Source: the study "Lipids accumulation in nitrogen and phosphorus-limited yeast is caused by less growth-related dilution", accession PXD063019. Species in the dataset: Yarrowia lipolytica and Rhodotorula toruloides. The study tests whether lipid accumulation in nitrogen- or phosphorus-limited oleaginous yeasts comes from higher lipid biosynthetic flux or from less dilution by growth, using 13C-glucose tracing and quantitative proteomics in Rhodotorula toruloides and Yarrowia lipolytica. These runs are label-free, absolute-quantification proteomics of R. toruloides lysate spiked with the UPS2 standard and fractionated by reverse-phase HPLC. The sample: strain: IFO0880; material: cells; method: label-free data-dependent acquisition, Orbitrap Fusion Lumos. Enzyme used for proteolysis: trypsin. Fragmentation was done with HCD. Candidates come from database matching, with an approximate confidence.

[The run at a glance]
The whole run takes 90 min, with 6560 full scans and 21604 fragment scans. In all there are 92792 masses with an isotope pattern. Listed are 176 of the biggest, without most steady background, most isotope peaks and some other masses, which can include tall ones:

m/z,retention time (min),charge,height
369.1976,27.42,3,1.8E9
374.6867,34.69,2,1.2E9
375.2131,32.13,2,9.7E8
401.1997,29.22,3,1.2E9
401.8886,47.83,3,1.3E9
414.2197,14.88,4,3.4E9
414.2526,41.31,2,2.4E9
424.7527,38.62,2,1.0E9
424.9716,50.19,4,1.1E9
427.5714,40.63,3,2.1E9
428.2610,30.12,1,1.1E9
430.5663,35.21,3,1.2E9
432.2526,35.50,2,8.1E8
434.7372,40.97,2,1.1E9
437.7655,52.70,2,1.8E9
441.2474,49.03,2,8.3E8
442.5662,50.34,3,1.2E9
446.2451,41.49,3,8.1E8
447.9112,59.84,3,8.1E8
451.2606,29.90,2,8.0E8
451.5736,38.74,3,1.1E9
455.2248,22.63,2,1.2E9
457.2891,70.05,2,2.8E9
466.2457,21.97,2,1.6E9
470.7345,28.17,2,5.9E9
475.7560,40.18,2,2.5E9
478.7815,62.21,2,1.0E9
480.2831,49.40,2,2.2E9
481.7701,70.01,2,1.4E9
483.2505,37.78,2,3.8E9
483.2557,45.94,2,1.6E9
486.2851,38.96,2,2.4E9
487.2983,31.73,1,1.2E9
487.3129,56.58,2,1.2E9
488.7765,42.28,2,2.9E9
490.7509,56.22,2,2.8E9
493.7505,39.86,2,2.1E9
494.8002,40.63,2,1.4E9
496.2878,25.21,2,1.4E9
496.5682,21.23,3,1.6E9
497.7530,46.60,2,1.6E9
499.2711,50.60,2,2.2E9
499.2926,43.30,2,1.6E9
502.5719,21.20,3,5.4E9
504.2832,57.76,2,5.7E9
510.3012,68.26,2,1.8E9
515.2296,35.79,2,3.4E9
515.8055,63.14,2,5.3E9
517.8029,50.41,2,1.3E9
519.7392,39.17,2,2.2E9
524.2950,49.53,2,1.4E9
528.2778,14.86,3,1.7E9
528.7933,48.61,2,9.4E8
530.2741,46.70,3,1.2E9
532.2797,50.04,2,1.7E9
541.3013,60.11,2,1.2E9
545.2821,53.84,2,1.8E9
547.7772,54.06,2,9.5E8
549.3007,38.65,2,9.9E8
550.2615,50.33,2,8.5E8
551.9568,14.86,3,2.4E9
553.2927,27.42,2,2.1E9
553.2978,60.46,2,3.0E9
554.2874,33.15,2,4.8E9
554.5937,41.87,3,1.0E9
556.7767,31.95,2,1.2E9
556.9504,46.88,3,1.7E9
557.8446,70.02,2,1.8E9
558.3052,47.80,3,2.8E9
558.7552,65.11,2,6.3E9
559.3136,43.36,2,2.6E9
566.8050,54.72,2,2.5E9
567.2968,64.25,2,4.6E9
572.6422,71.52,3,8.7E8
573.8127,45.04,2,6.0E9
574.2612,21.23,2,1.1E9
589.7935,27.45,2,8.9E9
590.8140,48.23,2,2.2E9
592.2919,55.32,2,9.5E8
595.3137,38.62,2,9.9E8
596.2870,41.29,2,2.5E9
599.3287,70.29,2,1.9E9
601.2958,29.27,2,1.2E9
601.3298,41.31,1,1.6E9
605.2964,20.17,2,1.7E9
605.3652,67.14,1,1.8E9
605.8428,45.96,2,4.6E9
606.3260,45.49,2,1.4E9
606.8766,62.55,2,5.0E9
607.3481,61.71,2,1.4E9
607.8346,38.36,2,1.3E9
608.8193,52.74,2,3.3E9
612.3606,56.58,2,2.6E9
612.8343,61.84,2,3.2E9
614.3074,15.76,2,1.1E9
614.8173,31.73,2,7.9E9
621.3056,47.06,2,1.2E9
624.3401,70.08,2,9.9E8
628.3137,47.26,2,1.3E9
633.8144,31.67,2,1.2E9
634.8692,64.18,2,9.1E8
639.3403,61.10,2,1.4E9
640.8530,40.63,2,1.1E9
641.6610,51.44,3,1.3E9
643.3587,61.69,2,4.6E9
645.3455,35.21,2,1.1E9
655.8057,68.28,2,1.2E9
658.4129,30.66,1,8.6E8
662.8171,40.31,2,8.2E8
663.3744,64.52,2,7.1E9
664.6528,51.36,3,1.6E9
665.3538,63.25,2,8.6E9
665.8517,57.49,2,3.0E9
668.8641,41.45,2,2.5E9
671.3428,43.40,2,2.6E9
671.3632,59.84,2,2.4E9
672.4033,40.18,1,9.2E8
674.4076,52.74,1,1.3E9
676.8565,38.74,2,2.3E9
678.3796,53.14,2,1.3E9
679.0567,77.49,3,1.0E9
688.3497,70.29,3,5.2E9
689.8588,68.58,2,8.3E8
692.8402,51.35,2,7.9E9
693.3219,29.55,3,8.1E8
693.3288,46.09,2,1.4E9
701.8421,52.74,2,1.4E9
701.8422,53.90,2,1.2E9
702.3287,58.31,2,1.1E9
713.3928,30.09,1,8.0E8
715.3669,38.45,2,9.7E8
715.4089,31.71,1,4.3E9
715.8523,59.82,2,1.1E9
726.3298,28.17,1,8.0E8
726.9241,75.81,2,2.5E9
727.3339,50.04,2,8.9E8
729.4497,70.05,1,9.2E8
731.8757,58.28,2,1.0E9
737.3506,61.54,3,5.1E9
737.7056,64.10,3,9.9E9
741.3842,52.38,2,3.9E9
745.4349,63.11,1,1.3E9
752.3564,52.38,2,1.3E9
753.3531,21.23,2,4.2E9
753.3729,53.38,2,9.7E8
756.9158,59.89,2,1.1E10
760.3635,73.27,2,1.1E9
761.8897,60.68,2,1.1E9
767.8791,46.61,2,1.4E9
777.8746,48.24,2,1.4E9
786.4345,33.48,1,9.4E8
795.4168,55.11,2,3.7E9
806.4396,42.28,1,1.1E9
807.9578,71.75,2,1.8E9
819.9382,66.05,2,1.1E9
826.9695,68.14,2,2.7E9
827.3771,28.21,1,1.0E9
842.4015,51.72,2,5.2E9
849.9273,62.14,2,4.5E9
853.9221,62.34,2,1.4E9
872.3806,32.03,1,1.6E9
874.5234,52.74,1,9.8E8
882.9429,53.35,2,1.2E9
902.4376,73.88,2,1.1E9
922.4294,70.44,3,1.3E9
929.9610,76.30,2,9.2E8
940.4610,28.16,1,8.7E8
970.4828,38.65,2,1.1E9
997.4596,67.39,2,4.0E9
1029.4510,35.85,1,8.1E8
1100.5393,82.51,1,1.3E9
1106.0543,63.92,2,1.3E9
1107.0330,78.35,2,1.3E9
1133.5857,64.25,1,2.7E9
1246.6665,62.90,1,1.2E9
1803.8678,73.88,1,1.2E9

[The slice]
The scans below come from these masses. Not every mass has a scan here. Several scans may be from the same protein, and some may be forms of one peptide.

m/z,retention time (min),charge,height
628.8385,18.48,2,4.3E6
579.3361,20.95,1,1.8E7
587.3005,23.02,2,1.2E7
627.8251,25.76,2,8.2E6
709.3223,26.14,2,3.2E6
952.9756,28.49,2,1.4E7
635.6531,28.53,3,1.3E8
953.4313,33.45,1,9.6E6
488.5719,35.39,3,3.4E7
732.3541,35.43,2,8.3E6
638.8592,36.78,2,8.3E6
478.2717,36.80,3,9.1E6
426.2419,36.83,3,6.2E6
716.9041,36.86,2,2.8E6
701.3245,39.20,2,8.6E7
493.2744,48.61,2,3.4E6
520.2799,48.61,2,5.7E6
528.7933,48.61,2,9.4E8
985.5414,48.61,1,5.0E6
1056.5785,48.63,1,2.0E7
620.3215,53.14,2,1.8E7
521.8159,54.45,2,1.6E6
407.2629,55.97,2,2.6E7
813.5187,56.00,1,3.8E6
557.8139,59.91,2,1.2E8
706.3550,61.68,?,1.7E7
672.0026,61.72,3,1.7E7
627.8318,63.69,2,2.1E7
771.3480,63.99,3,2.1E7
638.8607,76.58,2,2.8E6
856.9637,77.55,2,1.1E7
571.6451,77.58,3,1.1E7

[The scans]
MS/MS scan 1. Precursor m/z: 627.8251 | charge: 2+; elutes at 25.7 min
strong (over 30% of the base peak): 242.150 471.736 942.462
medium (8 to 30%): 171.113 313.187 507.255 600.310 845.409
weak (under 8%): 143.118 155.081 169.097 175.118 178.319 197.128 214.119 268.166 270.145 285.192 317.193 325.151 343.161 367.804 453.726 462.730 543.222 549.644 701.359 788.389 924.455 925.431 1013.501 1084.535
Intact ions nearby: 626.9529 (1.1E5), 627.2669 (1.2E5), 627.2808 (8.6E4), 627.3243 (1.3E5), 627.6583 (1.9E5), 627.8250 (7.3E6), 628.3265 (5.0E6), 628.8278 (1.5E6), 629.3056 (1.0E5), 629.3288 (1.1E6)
Top candidate: AVAAPGSTPADAAR 99%
Ion assignments:
  942.462 y10
  471.736 y10++
  242.150 b3
  171.113 b2
  313.187 b4
  600.310 y6
  507.255 y11++
  845.409 y9
  1084.535 y12
  143.118 a2
  285.192 a4
  462.730 y10-H2O++
  1013.501 y11
  317.193 y3
  788.389 y8
  701.359 y7
  270.145 TPA internal
  343.161 PGST internal
  924.455 y10-H2O
  175.118 y1
  155.081 PG internal
  169.097 AP internal
  925.431 y10-NH3

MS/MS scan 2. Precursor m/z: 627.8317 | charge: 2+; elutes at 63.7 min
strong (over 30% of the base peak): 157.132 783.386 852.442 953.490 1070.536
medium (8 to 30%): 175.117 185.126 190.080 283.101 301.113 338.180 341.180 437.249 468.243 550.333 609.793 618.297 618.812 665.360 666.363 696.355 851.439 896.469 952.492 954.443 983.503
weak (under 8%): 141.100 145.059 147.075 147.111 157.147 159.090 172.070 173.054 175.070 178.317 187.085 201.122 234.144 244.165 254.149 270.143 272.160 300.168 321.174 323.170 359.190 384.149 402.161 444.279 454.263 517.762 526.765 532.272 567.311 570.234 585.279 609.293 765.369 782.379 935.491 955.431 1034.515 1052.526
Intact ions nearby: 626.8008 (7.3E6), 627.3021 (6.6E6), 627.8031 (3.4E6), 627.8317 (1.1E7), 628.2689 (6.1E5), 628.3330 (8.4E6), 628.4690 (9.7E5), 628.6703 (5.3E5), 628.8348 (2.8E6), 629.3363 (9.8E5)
Top candidate: ALSSISEVFSSK 99%
Ion assignments:
  1070.536 y10
  783.386 y7
  157.132 a2
  185.126 b2
  983.503 y9
  896.469 y8
  341.180 b4-H2O
  468.243 y4
  696.355 y6
  321.174 y3
  1052.526 y10-H2O
  272.160 b3
  567.311 y5
  454.263 b5-H2O
  359.190 b4
  147.111 y1
  254.149 b3-H2O
  526.765 y10-H2O++
  234.144 y2
  175.070 SS internal
  765.369 y7-H2O
  244.165 a3
  201.122 LS internal
  147.075 SS-CO internal

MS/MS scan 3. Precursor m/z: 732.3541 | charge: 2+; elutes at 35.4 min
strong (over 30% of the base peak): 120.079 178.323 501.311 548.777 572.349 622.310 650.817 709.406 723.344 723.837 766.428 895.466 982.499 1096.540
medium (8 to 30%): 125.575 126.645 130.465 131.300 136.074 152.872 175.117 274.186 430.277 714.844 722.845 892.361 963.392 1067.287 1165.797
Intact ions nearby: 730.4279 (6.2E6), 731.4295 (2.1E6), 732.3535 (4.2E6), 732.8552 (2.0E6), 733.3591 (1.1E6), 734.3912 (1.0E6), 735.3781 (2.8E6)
Top candidate: YGFNSEGHAAALAR 99%
Ion assignments:
  766.428 y8
  982.499 y10
  723.837 precursor-NH3++
  572.349 y6
  723.344 precursor-H2O++
  622.310 y12++
  895.466 y9
  548.777 y11++
  501.311 y5
  709.406 y7
  650.817 y13++
  1096.540 y11
  120.079 F immonium
  175.117 y1
  430.277 y4
  892.361 b8
  136.074 Y immonium
  963.392 b9

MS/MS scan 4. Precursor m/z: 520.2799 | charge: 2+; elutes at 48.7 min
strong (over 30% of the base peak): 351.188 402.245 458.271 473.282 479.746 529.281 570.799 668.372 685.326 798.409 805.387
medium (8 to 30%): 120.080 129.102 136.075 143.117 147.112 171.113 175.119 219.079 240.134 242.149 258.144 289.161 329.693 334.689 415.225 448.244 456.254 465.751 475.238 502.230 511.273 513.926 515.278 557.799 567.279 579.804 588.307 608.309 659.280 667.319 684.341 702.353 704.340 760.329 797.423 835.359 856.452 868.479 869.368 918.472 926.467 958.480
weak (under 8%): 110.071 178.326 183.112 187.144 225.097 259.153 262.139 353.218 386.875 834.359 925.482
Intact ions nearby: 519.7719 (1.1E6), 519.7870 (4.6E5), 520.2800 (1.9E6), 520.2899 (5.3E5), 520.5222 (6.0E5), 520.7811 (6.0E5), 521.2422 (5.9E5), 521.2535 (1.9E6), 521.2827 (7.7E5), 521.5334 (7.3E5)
Top candidate: AGLIN[Ammonia-loss]DALNR 75%
Ion assignments:
  685.326 y6
  473.282 y4
  402.245 y3
  798.409 y7
  175.119 y1
  242.149 b3
  289.161 y2
  567.279 b6
  588.307 y5
  511.273 precursor-H2O++
  456.254 y8++
  667.319 y6-H2O

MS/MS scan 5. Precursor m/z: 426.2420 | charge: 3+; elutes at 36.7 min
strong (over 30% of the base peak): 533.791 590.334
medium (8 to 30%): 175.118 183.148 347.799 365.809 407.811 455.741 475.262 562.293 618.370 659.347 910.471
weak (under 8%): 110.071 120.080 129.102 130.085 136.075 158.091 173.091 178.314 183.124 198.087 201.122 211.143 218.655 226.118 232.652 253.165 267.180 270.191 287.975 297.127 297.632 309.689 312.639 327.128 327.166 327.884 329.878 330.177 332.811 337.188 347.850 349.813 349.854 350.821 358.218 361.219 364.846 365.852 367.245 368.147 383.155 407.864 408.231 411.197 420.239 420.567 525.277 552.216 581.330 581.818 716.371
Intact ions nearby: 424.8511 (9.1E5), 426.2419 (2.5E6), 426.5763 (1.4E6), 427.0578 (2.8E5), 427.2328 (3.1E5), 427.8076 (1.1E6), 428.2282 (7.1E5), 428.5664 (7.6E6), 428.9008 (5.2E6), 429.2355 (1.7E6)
Top candidate: PLRPPGPSNSVR 99%
Ion assignments:
  590.334 y11++
  533.791 y10++
  618.370 b6
  562.293 y5
  910.471 y9
  183.148 a2
  175.118 y1
  455.741 y9++
  659.347 y6
  475.262 y4
  309.689 b6++
  330.177 y6++
  716.371 y7
  420.239 precursor-H2O+++
  420.567 precursor-NH3+++
  367.245 b3
  581.330 y11-H2O++
  232.652 b4++
  361.219 y3
  270.191 LR internal
  211.143 b2
  581.818 y11-NH3++
  358.218 b7++
  525.277 y10-NH3++
  158.091 y1-NH3

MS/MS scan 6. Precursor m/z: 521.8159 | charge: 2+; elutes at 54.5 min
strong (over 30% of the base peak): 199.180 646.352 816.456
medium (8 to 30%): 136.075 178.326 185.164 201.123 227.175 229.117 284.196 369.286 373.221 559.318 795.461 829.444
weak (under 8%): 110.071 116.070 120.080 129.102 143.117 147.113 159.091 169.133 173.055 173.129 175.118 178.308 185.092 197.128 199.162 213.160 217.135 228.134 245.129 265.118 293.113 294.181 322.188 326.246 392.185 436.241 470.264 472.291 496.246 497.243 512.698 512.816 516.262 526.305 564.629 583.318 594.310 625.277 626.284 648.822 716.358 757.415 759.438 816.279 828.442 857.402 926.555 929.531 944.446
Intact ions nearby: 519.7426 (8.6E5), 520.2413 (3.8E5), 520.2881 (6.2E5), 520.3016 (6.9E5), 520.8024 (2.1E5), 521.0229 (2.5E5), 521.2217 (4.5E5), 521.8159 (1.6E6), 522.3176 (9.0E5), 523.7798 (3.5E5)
Top candidate: LIGLSSVPTR 99%
Ion assignments:
  816.456 y8
  199.180 a2
  646.352 y6
  227.175 b2
  284.196 b3
  201.123 LS internal
  559.318 y5
  373.221 y3
  175.118 y1
  759.438 y7
  169.133 VP-CO internal
  929.531 y9
  472.291 y4
  197.128 VP internal
  173.129 LS-CO internal

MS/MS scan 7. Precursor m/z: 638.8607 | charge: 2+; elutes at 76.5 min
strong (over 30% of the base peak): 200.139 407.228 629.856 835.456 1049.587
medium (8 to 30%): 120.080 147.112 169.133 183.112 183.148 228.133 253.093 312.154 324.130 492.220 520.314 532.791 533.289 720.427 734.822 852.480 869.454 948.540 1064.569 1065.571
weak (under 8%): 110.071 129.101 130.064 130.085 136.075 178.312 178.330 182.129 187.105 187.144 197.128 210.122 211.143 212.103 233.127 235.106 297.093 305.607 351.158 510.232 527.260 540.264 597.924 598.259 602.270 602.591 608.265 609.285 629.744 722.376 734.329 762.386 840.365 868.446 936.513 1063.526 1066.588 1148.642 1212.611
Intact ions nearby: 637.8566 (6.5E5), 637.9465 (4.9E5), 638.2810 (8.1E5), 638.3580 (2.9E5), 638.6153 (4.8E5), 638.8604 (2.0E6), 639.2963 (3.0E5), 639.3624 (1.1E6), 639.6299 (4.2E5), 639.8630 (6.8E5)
Top candidate: QVTLDSLLPYK 99%
Ion assignments:
  629.856 precursor-H2O++
  407.228 y3
  1049.587 y9
  835.456 y7
  200.139 a2
  720.427 y6
  228.133 b2
  183.148 LP-CO internal
  948.540 y8
  852.480 b8-H2O
  147.112 y1
  520.314 y4
  312.154 b3-NH3
  540.264 b5-NH3
  130.085 y1-NH3
  129.101 y1-H2O
  211.143 LP internal
  210.122 b2-H2O
  136.075 Y immonium

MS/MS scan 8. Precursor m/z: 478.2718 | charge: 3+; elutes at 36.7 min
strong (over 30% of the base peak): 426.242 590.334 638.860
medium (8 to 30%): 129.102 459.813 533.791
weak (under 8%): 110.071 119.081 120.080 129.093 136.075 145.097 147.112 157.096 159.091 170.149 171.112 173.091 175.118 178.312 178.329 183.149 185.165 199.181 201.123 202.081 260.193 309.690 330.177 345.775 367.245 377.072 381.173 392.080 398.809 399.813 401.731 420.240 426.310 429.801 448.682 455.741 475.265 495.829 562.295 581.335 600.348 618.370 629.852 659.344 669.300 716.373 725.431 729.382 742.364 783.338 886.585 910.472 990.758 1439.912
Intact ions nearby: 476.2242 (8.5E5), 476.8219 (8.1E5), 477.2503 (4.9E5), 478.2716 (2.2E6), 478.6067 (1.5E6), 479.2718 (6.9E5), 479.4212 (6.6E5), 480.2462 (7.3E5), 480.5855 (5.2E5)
Against scan 5, the neutral mass is about 156.09 Da heavier. The two peak together, so the shorter may have broken off the longer in the ion source. Recurring here: scan 5's y5, y6, y6++, y7, y9, y9++, y10++ and y11++.
Top candidate: GVPLRPPGPSNSVR 99%
Ion assignments:
  426.242 y12+++
  638.860 y12++
  590.334 y11++
  533.791 y10++
  129.102 a2
  910.472 y9
  618.370 PLRPPG internal
  562.295 y5
  455.741 y9++
  367.245 PLR internal
  175.118 y1
  330.177 y6++
  157.096 b2
  202.081 SN internal
  716.373 y7
  475.265 y4
  581.335 y11-H2O++
  629.852 b13++
  659.344 y6

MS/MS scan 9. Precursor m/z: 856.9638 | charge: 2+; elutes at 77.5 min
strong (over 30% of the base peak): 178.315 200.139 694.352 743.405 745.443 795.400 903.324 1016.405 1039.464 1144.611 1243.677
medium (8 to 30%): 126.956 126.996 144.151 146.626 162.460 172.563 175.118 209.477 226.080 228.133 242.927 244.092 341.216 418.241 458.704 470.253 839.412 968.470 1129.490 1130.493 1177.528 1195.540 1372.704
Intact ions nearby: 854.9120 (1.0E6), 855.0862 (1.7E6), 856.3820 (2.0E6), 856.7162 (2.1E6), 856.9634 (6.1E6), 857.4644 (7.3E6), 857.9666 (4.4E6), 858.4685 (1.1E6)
Top candidate: NILEVDFHPLSITSK 90%
Ion assignments:
  200.139 a2
  743.405 y13++
  1144.611 y10
  745.443 y7
  1243.677 y11
  228.133 b2
  1372.704 y12
  341.216 b3
  470.253 b4
  968.470 b8

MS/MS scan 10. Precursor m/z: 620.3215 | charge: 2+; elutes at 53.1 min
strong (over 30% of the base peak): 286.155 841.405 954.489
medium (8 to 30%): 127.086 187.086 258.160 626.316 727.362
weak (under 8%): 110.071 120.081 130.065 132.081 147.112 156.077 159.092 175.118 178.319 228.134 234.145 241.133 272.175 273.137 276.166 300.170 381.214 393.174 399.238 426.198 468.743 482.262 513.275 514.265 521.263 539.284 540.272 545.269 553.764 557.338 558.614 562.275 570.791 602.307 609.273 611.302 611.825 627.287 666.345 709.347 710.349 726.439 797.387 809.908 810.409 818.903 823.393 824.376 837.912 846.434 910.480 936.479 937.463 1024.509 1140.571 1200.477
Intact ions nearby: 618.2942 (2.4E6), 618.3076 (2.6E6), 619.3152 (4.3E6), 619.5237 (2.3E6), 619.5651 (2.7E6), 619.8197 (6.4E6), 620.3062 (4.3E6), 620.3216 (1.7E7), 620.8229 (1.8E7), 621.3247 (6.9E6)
Top candidate: VWINTSGTFSK 99%
Ion assignments:
  954.489 y9
  286.155 b2
  841.405 y8
  258.160 a2
  727.362 y7
  626.316 y6
  272.175 WI-CO internal
  937.463 y9-NH3
  1140.571 y10
  936.479 y9-H2O
  570.791 y10++
  539.284 y5
  824.376 y8-NH3
  823.393 y8-H2O
  159.092 W immonium
  381.214 y3
  562.275 y10-NH3++
  399.238 b3
  300.170 WI internal
  234.145 y2
  468.743 y9-H2O++
  147.112 y1
  120.081 F immonium
  482.262 y4
  709.347 y7-H2O
  393.174 SGTF internal
  228.134 IN internal
  513.275 b4

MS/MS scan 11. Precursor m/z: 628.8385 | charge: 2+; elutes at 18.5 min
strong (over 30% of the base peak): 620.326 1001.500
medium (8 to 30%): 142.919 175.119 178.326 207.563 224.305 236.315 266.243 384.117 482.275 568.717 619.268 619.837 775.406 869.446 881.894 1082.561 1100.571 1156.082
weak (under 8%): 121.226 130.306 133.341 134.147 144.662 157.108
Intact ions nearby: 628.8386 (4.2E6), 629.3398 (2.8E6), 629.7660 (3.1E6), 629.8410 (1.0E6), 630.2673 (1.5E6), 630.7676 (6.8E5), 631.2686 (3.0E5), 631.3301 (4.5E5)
Top candidate: RVPESNSVVNR 99%
Ion assignments:
  620.326 precursor-NH3++
  1001.500 y9
  1100.571 y10
  619.837 precursor-H2O++
  1082.561 b10
  175.119 y1
  482.275 b4
  775.406 y7
  869.446 b8
  157.108 y1-H2O

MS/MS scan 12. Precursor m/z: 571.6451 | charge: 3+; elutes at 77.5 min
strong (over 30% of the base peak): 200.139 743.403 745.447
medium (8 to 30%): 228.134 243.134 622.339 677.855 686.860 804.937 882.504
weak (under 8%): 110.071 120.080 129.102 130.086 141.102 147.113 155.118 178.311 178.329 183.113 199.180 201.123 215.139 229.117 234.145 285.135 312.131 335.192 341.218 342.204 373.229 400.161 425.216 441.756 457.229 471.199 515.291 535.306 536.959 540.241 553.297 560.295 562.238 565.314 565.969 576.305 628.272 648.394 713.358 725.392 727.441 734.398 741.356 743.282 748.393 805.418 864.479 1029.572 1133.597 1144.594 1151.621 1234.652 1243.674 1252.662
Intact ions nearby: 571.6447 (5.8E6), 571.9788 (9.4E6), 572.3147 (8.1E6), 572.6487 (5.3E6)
Same neutral mass as scan 9, at another charge and at about the same time. Recurring here: that scan's b2, b3, y7, y10, y11 and y13++.
Top candidate: NILEVDFHPLSITSK 99%
Ion assignments:
  743.403 y13++
  200.139 a2
  745.447 y7
  686.860 y12++
  622.339 y11++
  228.134 b2
  677.855 y12-H2O++
  243.134 LE internal
  882.504 y8
  183.113 LS-H2O internal
  1144.594 y10
  1029.572 y9
  515.291 y9++
  234.145 y2
  734.398 y13-H2O++
  110.071 H immonium
  215.139 IT internal
  1243.674 y11
  441.756 y8++
  535.306 y5
  341.218 b3
  129.102 y1-H2O
  229.117 EV internal
  335.192 y3
  147.113 y1
  201.123 LS internal
  120.080 F immonium
  457.229 LEVD internal
  400.161 DFH internal
  285.135 FH internal
  648.394 y6
  727.441 y7-H2O
  342.204 LEV internal
  130.086 y1-NH3
  565.969 precursor-NH3+++
  373.229 y7++

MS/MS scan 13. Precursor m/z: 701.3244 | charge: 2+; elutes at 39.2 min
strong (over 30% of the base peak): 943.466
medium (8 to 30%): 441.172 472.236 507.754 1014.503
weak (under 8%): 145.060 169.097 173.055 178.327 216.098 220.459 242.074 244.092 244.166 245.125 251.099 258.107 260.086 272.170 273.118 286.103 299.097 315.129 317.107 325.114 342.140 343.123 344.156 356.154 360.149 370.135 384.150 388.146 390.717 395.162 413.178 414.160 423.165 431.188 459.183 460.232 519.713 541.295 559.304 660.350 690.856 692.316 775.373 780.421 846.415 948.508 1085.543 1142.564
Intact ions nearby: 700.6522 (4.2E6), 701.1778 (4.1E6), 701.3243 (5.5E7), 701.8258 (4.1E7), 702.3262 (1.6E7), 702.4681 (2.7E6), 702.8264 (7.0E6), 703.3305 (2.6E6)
Top candidate: DGSGAAPADTVGMPR 99%
Ion assignments:
  943.466 y9
  1014.503 y10
  441.172 b6-H2O
  472.236 y9++
  507.754 y10++
  459.183 b6
  388.146 b5
  370.135 b5-H2O
  660.350 y6
  846.415 y8
  1085.543 y11
  1142.564 y12
  272.170 y2
  775.373 y7
  299.097 b4-H2O
  460.232 y4
  431.188 a6
  273.118 GSGA internal
  559.304 y5
  360.149 a5
  692.316 precursor-H2O++
  242.074 b3-H2O
  169.097 AP internal
  173.055 b2
  216.098 SGA internal
  317.107 b4
  145.060 a2
  260.086 b3

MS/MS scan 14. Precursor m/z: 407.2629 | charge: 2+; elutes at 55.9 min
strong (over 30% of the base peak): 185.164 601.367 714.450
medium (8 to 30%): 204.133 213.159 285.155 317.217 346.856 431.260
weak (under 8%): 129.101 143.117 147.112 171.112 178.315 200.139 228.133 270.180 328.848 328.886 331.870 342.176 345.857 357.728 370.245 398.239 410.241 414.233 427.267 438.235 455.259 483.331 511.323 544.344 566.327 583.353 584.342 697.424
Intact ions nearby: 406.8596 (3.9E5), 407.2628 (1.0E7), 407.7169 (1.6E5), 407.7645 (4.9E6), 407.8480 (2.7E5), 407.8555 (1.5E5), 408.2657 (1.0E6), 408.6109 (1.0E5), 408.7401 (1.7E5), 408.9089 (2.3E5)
Top candidate: VLGINLGK 99%
Ion assignments:
  601.367 y6
  185.164 a2
  714.450 y7
  285.155 GIN internal
  213.159 b2
  431.260 y4
  317.217 y3
  204.133 y2
  398.239 LGIN internal
  544.344 y5
  414.233 y4-NH3
  228.133 IN internal
  171.112 LG internal
  200.139 IN-CO internal
  129.101 y1-H2O
  143.117 LG-CO internal
  270.180 b3
  357.728 y7++
  147.112 y1
  697.424 y7-NH3
  584.342 y6-NH3

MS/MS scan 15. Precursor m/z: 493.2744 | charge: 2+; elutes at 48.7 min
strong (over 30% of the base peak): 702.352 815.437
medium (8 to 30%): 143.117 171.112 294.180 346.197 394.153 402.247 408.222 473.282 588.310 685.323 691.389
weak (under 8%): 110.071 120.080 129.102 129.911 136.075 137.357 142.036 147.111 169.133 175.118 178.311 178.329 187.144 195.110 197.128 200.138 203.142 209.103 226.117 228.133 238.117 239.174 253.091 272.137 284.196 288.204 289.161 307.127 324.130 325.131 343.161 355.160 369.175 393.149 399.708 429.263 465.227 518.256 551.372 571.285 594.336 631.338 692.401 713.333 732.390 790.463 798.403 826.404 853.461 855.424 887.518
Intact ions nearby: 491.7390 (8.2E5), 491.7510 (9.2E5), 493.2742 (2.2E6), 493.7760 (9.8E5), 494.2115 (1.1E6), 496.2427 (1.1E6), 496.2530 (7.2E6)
Top candidate: GLINDALNR 99%
Ion assignments:
  702.352 y6
  815.437 y7
  588.310 y5
  143.117 a2
  473.282 y4
  171.112 b2
  408.222 y7++
  685.323 y6-NH3
  402.247 y3
  289.161 y2
  228.133 IN internal
  175.118 y1
  284.196 b3
  343.161 IND internal
  798.403 y7-NH3
  399.708 y7-NH3++
  272.137 y2-NH3
  571.285 y5-NH3
  200.138 IN-CO internal

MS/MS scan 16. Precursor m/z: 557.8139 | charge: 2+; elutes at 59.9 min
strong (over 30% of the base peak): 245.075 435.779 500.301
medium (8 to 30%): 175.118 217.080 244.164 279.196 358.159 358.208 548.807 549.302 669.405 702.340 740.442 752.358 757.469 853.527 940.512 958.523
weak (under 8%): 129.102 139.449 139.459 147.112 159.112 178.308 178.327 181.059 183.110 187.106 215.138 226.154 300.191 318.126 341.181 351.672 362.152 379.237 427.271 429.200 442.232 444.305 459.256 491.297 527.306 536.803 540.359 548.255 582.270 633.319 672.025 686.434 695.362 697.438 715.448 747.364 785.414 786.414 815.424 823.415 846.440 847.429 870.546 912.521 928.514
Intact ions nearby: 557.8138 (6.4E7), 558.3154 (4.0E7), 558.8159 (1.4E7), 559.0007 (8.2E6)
Top candidate: DELAELLRR 95%
Ion assignments:
  500.301 y8++
  435.779 y7++
  245.075 b2
  175.118 y1
  740.442 y6-NH3
  940.512 b8
  549.302 precursor-NH3++
  217.080 a2
  669.405 y5-NH3
  358.159 b3
  279.196 y4++
  548.807 precursor-H2O++
  757.469 y6
  853.527 y7-NH3
  491.297 y8-H2O++
  427.271 y3-NH3
  379.237 y6++
  540.359 y4-NH3
  686.434 y5
  429.200 b4
  444.305 y3
  870.546 y7

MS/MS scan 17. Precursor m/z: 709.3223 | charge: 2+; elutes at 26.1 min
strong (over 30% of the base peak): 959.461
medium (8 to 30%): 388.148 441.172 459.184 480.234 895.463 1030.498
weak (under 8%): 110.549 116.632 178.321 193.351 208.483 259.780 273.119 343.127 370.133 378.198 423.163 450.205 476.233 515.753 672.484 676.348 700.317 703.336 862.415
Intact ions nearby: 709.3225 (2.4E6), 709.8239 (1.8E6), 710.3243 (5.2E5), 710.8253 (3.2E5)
Compared with scan 13, the neutral mass is about 16.00 Da heavier. Recurring here: scan 13's b5 and b6. Shifted by that mass, divided by the ion's charge: scan 13's y4 to 476.233, y6 to 676.348, y8 to 862.415, y9 to 959.461, y9++ to 480.234.
Top candidate: DGSGAAPADTVGM[Oxidation]PR 90%
Ion assignments:
  959.461 y9
  895.463 y9-CH4SO
  1030.498 y10
  480.234 y9++
  441.172 b6-H2O
  388.148 b5
  459.184 b6
  862.415 y8
  370.133 b5-H2O
  676.348 y6
  515.753 y10++
  700.317 precursor-H2O++
  476.233 y4
  273.119 GSGA internal

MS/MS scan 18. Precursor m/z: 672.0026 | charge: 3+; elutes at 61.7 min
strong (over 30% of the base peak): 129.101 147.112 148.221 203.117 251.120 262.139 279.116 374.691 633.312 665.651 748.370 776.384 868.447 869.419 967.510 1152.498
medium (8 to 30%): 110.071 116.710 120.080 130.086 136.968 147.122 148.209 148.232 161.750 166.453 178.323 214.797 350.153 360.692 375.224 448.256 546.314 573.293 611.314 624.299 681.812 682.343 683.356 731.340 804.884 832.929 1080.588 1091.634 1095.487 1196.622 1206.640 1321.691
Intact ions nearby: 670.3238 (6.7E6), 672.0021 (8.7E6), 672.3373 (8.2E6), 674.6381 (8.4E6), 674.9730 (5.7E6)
Top candidate: FMALTEDDPELAHQVAVK 90%
Ion assignments:
  868.447 y16++
  251.120 a2
  147.112 y1
  776.384 y14++
  279.116 b2
  129.101 y1-H2O
  130.086 y1-NH3
  120.080 F immonium
  546.314 y10++
  1091.634 y10
  350.153 b3
  110.071 H immonium
  1206.640 y11
  832.929 y15++
  1321.691 y12

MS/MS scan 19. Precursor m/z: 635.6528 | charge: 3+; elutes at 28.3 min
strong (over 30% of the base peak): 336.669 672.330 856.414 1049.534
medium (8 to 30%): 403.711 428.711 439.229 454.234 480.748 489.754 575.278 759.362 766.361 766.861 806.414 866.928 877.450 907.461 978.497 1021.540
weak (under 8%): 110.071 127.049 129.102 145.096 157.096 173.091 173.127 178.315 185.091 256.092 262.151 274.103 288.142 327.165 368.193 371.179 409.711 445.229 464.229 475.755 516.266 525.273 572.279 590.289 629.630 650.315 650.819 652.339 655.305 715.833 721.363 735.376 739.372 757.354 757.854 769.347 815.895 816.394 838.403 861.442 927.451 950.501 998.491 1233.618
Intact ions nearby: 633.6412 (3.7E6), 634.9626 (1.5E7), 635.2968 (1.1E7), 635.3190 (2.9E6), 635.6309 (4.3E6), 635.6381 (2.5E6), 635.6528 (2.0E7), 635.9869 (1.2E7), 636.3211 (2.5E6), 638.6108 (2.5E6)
Top candidate: TAPRPESPAAAPSPPSESR 99%
Ion assignments:
  856.414 y8
  336.669 y6++
  1049.534 b11
  672.330 y6
  428.711 y8++
  978.497 b10
  1021.540 a11
  489.754 b10++
  907.461 b9
  759.362 y7
  454.234 b9++
  575.278 y5
  866.928 y17++
  480.748 b10-H2O++
  739.372 b7
  145.096 a2
  838.403 y8-H2O
  185.091 SP internal
  927.451 y9
  998.491 y10
  157.096 SP-CO internal
  173.091 b2
  950.501 a10
  525.273 b11++
  445.229 b9-H2O++
  262.151 y2
  721.363 b7-H2O
  409.711 b8-H2O++
  516.266 b11-H2O++
  464.229 y9++
  1233.618 b13
  371.179 y7-H2O++
  655.305 y6-NH3
  288.142 y5++
  327.165 SPAA internal
  652.339 b6

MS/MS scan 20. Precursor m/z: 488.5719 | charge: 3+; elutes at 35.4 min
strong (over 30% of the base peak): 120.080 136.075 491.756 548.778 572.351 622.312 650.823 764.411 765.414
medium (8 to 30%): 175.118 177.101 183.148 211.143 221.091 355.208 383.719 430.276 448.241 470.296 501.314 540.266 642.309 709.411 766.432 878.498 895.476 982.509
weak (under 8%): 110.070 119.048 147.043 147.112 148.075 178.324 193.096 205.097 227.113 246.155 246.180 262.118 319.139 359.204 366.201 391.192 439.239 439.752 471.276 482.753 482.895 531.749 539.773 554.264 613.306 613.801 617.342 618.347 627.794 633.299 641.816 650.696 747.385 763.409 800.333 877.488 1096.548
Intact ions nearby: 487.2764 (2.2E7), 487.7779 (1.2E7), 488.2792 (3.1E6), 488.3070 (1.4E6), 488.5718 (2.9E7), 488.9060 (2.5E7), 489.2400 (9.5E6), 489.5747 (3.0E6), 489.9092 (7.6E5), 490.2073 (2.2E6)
The same neutral mass as scan 3, in a different charge state and at about the same time. Shared peaks include scan 3's y7, y8, y9, y10, y11, y11++, y12++ and y13++.
Top candidate: YGFNSEGHAAALAR 99%
Ion assignments:
  136.075 Y immonium
  650.823 y13++
  548.778 y11++
  622.312 y12++
  491.756 y10++
  120.080 F immonium
  572.351 y6
  766.432 y8
  501.314 y5
  221.091 b2
  982.509 y10
  540.266 y11-NH3++
  895.476 y9
  642.309 y13-NH3++
  709.411 y7
  383.719 y8++
  355.208 y7++
  430.276 y4
  177.101 GF-CO internal
  448.241 y9++
  175.118 y1
  193.096 a2
  613.801 y12-NH3++
  539.773 y11-H2O++
  641.816 y13-H2O++
  262.118 FN internal
  110.070 H immonium
  439.239 y9-H2O++
  482.753 y10-H2O++
  246.155 y2
  205.097 GF internal
  1096.548 y11
  482.895 precursor-NH3+++
  613.306 y12-H2O++
  319.139 GFN internal

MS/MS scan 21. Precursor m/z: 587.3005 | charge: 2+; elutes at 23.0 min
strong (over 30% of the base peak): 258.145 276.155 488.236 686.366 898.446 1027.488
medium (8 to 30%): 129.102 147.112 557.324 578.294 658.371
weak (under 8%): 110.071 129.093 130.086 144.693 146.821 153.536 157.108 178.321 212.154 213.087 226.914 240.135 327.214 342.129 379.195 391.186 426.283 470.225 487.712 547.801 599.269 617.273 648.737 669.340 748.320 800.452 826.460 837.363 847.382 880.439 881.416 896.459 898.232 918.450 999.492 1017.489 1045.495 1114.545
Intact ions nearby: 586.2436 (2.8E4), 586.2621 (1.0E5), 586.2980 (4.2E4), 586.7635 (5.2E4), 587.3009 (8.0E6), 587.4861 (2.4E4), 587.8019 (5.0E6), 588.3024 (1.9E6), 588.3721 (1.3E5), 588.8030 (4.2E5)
Top candidate: RAVVMEPDEK 99%
Ion assignments:
  898.446 b8
  686.366 b6
  276.155 y2
  488.236 y4
  1027.488 b9
  258.145 y2-H2O
  147.112 y1
  658.371 a6
  578.294 precursor-H2O++
  129.102 y1-H2O
  557.324 b5
  130.086 y1-NH3
  342.129 EPD internal
  999.492 y9-H2O
  426.283 b4
  213.087 PD internal
  470.225 y4-H2O
  748.320 y6
  881.416 b8-NH3
  1017.489 y9
  669.340 b6-NH3
  847.382 y7
  391.186 y3
  617.273 y5
  599.269 y5-H2O
  327.214 b3
  880.439 b8-H2O

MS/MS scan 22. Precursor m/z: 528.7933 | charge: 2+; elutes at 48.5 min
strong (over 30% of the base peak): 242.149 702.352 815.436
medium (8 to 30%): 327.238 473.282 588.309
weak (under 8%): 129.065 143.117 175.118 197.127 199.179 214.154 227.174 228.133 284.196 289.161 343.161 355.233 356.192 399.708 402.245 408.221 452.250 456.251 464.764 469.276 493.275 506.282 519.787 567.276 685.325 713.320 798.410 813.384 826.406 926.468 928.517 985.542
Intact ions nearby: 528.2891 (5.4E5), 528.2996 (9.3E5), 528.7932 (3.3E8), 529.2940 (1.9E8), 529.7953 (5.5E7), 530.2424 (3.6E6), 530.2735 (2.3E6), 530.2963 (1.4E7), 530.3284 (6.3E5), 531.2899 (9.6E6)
Against scan 15, the neutral mass is about 71.04 Da heavier. The two peak together, so the shorter may have broken off the longer in the ion source. Shared peaks include that scan's y1, y2, y3, y4, y5, y6, y7 and y7++. Moved by the same mass: scan 15's b2 to 242.149 (b3 here), b3 to 355.233 (b4 here).
Top candidate: AGLINDALNR 99%
Ion assignments:
  702.352 y6
  815.436 y7
  242.149 b3
  588.309 y5
  473.282 y4
  327.238 a4
  402.245 y3
  408.221 y7++
  199.179 LI-CO internal
  289.161 y2
  355.233 b4
  685.325 y6-NH3
  464.764 y8++
  175.118 y1
  798.410 y7-NH3
  928.517 y8
  227.174 LI internal
  985.542 y9
  228.133 IN internal
  519.787 precursor-H2O++
  567.276 b6-NH3
  452.250 b5-NH3
  456.251 y4-NH3
  343.161 IND internal
  214.154 a3
  399.708 y7-NH3++
  284.196 GLI internal
  129.065 b2
  493.275 y9++
  469.276 b5

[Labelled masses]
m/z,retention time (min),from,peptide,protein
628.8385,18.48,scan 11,RVPESNSVVNR,"Dihydroorotate dehydrogenase (quinone), mitochondrial (A0A0K3C4I5)"
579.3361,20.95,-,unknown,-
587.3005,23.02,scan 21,RAVVMEPDEK,TIF32
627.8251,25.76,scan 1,AVAAPGSTPADAAR,a variant or close relative of TIF32
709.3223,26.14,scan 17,DGSGAAPADTVGM[Oxidation]PR,"Dihydroorotate dehydrogenase (quinone), mitochondrial (A0A0K3C4I5)"
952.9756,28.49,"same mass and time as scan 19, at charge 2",TAPRPESPAAAPSPPSESR,a variant or close relative of TIF32
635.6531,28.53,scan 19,TAPRPESPAAAPSPPSESR,a variant or close relative of TIF32
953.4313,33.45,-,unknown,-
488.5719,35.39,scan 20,YGFNSEGHAAALAR,"Dihydroorotate dehydrogenase (quinone), mitochondrial (A0A0K3C4I5)"
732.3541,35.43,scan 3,YGFNSEGHAAALAR,"Dihydroorotate dehydrogenase (quinone), mitochondrial (A0A0K3C4I5)"
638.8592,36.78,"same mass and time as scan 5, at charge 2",PLRPPGPSNSVR,a variant or close relative of TIF32
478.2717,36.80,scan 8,GVPLRPPGPSNSVR,a variant or close relative of TIF32
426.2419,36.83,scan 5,PLRPPGPSNSVR,a variant or close relative of TIF32
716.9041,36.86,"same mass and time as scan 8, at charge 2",GVPLRPPGPSNSVR,a variant or close relative of TIF32
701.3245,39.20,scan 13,DGSGAAPADTVGMPR,"Dihydroorotate dehydrogenase (quinone), mitochondrial (A0A0K3C4I5)"
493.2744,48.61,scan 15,GLINDALNR,TIF32
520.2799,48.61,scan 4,AGLIN[Ammonia-loss]DALNR (uncertain),"TIF32, if the peptide is right"
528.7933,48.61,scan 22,AGLINDALNR,TIF32
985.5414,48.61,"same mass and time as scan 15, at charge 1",GLINDALNR,TIF32
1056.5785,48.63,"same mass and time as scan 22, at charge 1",AGLINDALNR,TIF32
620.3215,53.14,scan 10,VWINTSGTFSK,TIF32
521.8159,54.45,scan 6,LIGLSSVPTR,TIF32
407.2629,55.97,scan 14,VLGINLGK,"Dihydroorotate dehydrogenase (quinone), mitochondrial (A0A0K3C4I5)"
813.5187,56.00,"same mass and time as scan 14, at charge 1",VLGINLGK,"Dihydroorotate dehydrogenase (quinone), mitochondrial (A0A0K3C4I5)"
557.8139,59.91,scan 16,DELAELLRR,"Dihydroorotate dehydrogenase (quinone), mitochondrial (A0A0K3C4I5)"
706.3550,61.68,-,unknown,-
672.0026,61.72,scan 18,FMALTEDDPELAHQVAVK,"Dihydroorotate dehydrogenase (quinone), mitochondrial (A0A0K3C4I5)"
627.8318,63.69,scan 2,ALSSISEVFSSK,TIF32
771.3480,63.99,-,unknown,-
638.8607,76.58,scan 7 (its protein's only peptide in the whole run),QVTLDSLLPYK,Methylated-DNA--protein-cysteine methyltransferase (A0A0K3CIK5) (rests on one peptide)
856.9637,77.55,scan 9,NILEVDFHPLSITSK,TIF32
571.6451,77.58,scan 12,NILEVDFHPLSITSK,TIF32

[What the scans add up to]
- Scans 1, 2, 5, 6, 8, 9, 10, 12, 15, 19, 21 and 22: 11 peptides of Eukaryotic translation initiation factor 3 subunit A (TIF32, A0A511K8Y7) or of its close relatives. Scan 4 may belong here too.
- Scans 3, 11, 13, 14, 16, 17, 18 and 20: 6 peptides of Dihydroorotate dehydrogenase (quinone), mitochondrial (FGENESH: predicted gene_1.395, A0A0K3C4I5). These scans cover residues 127-144, 219-243, 288-302, 309-316 and 506-514 of its 709 residues.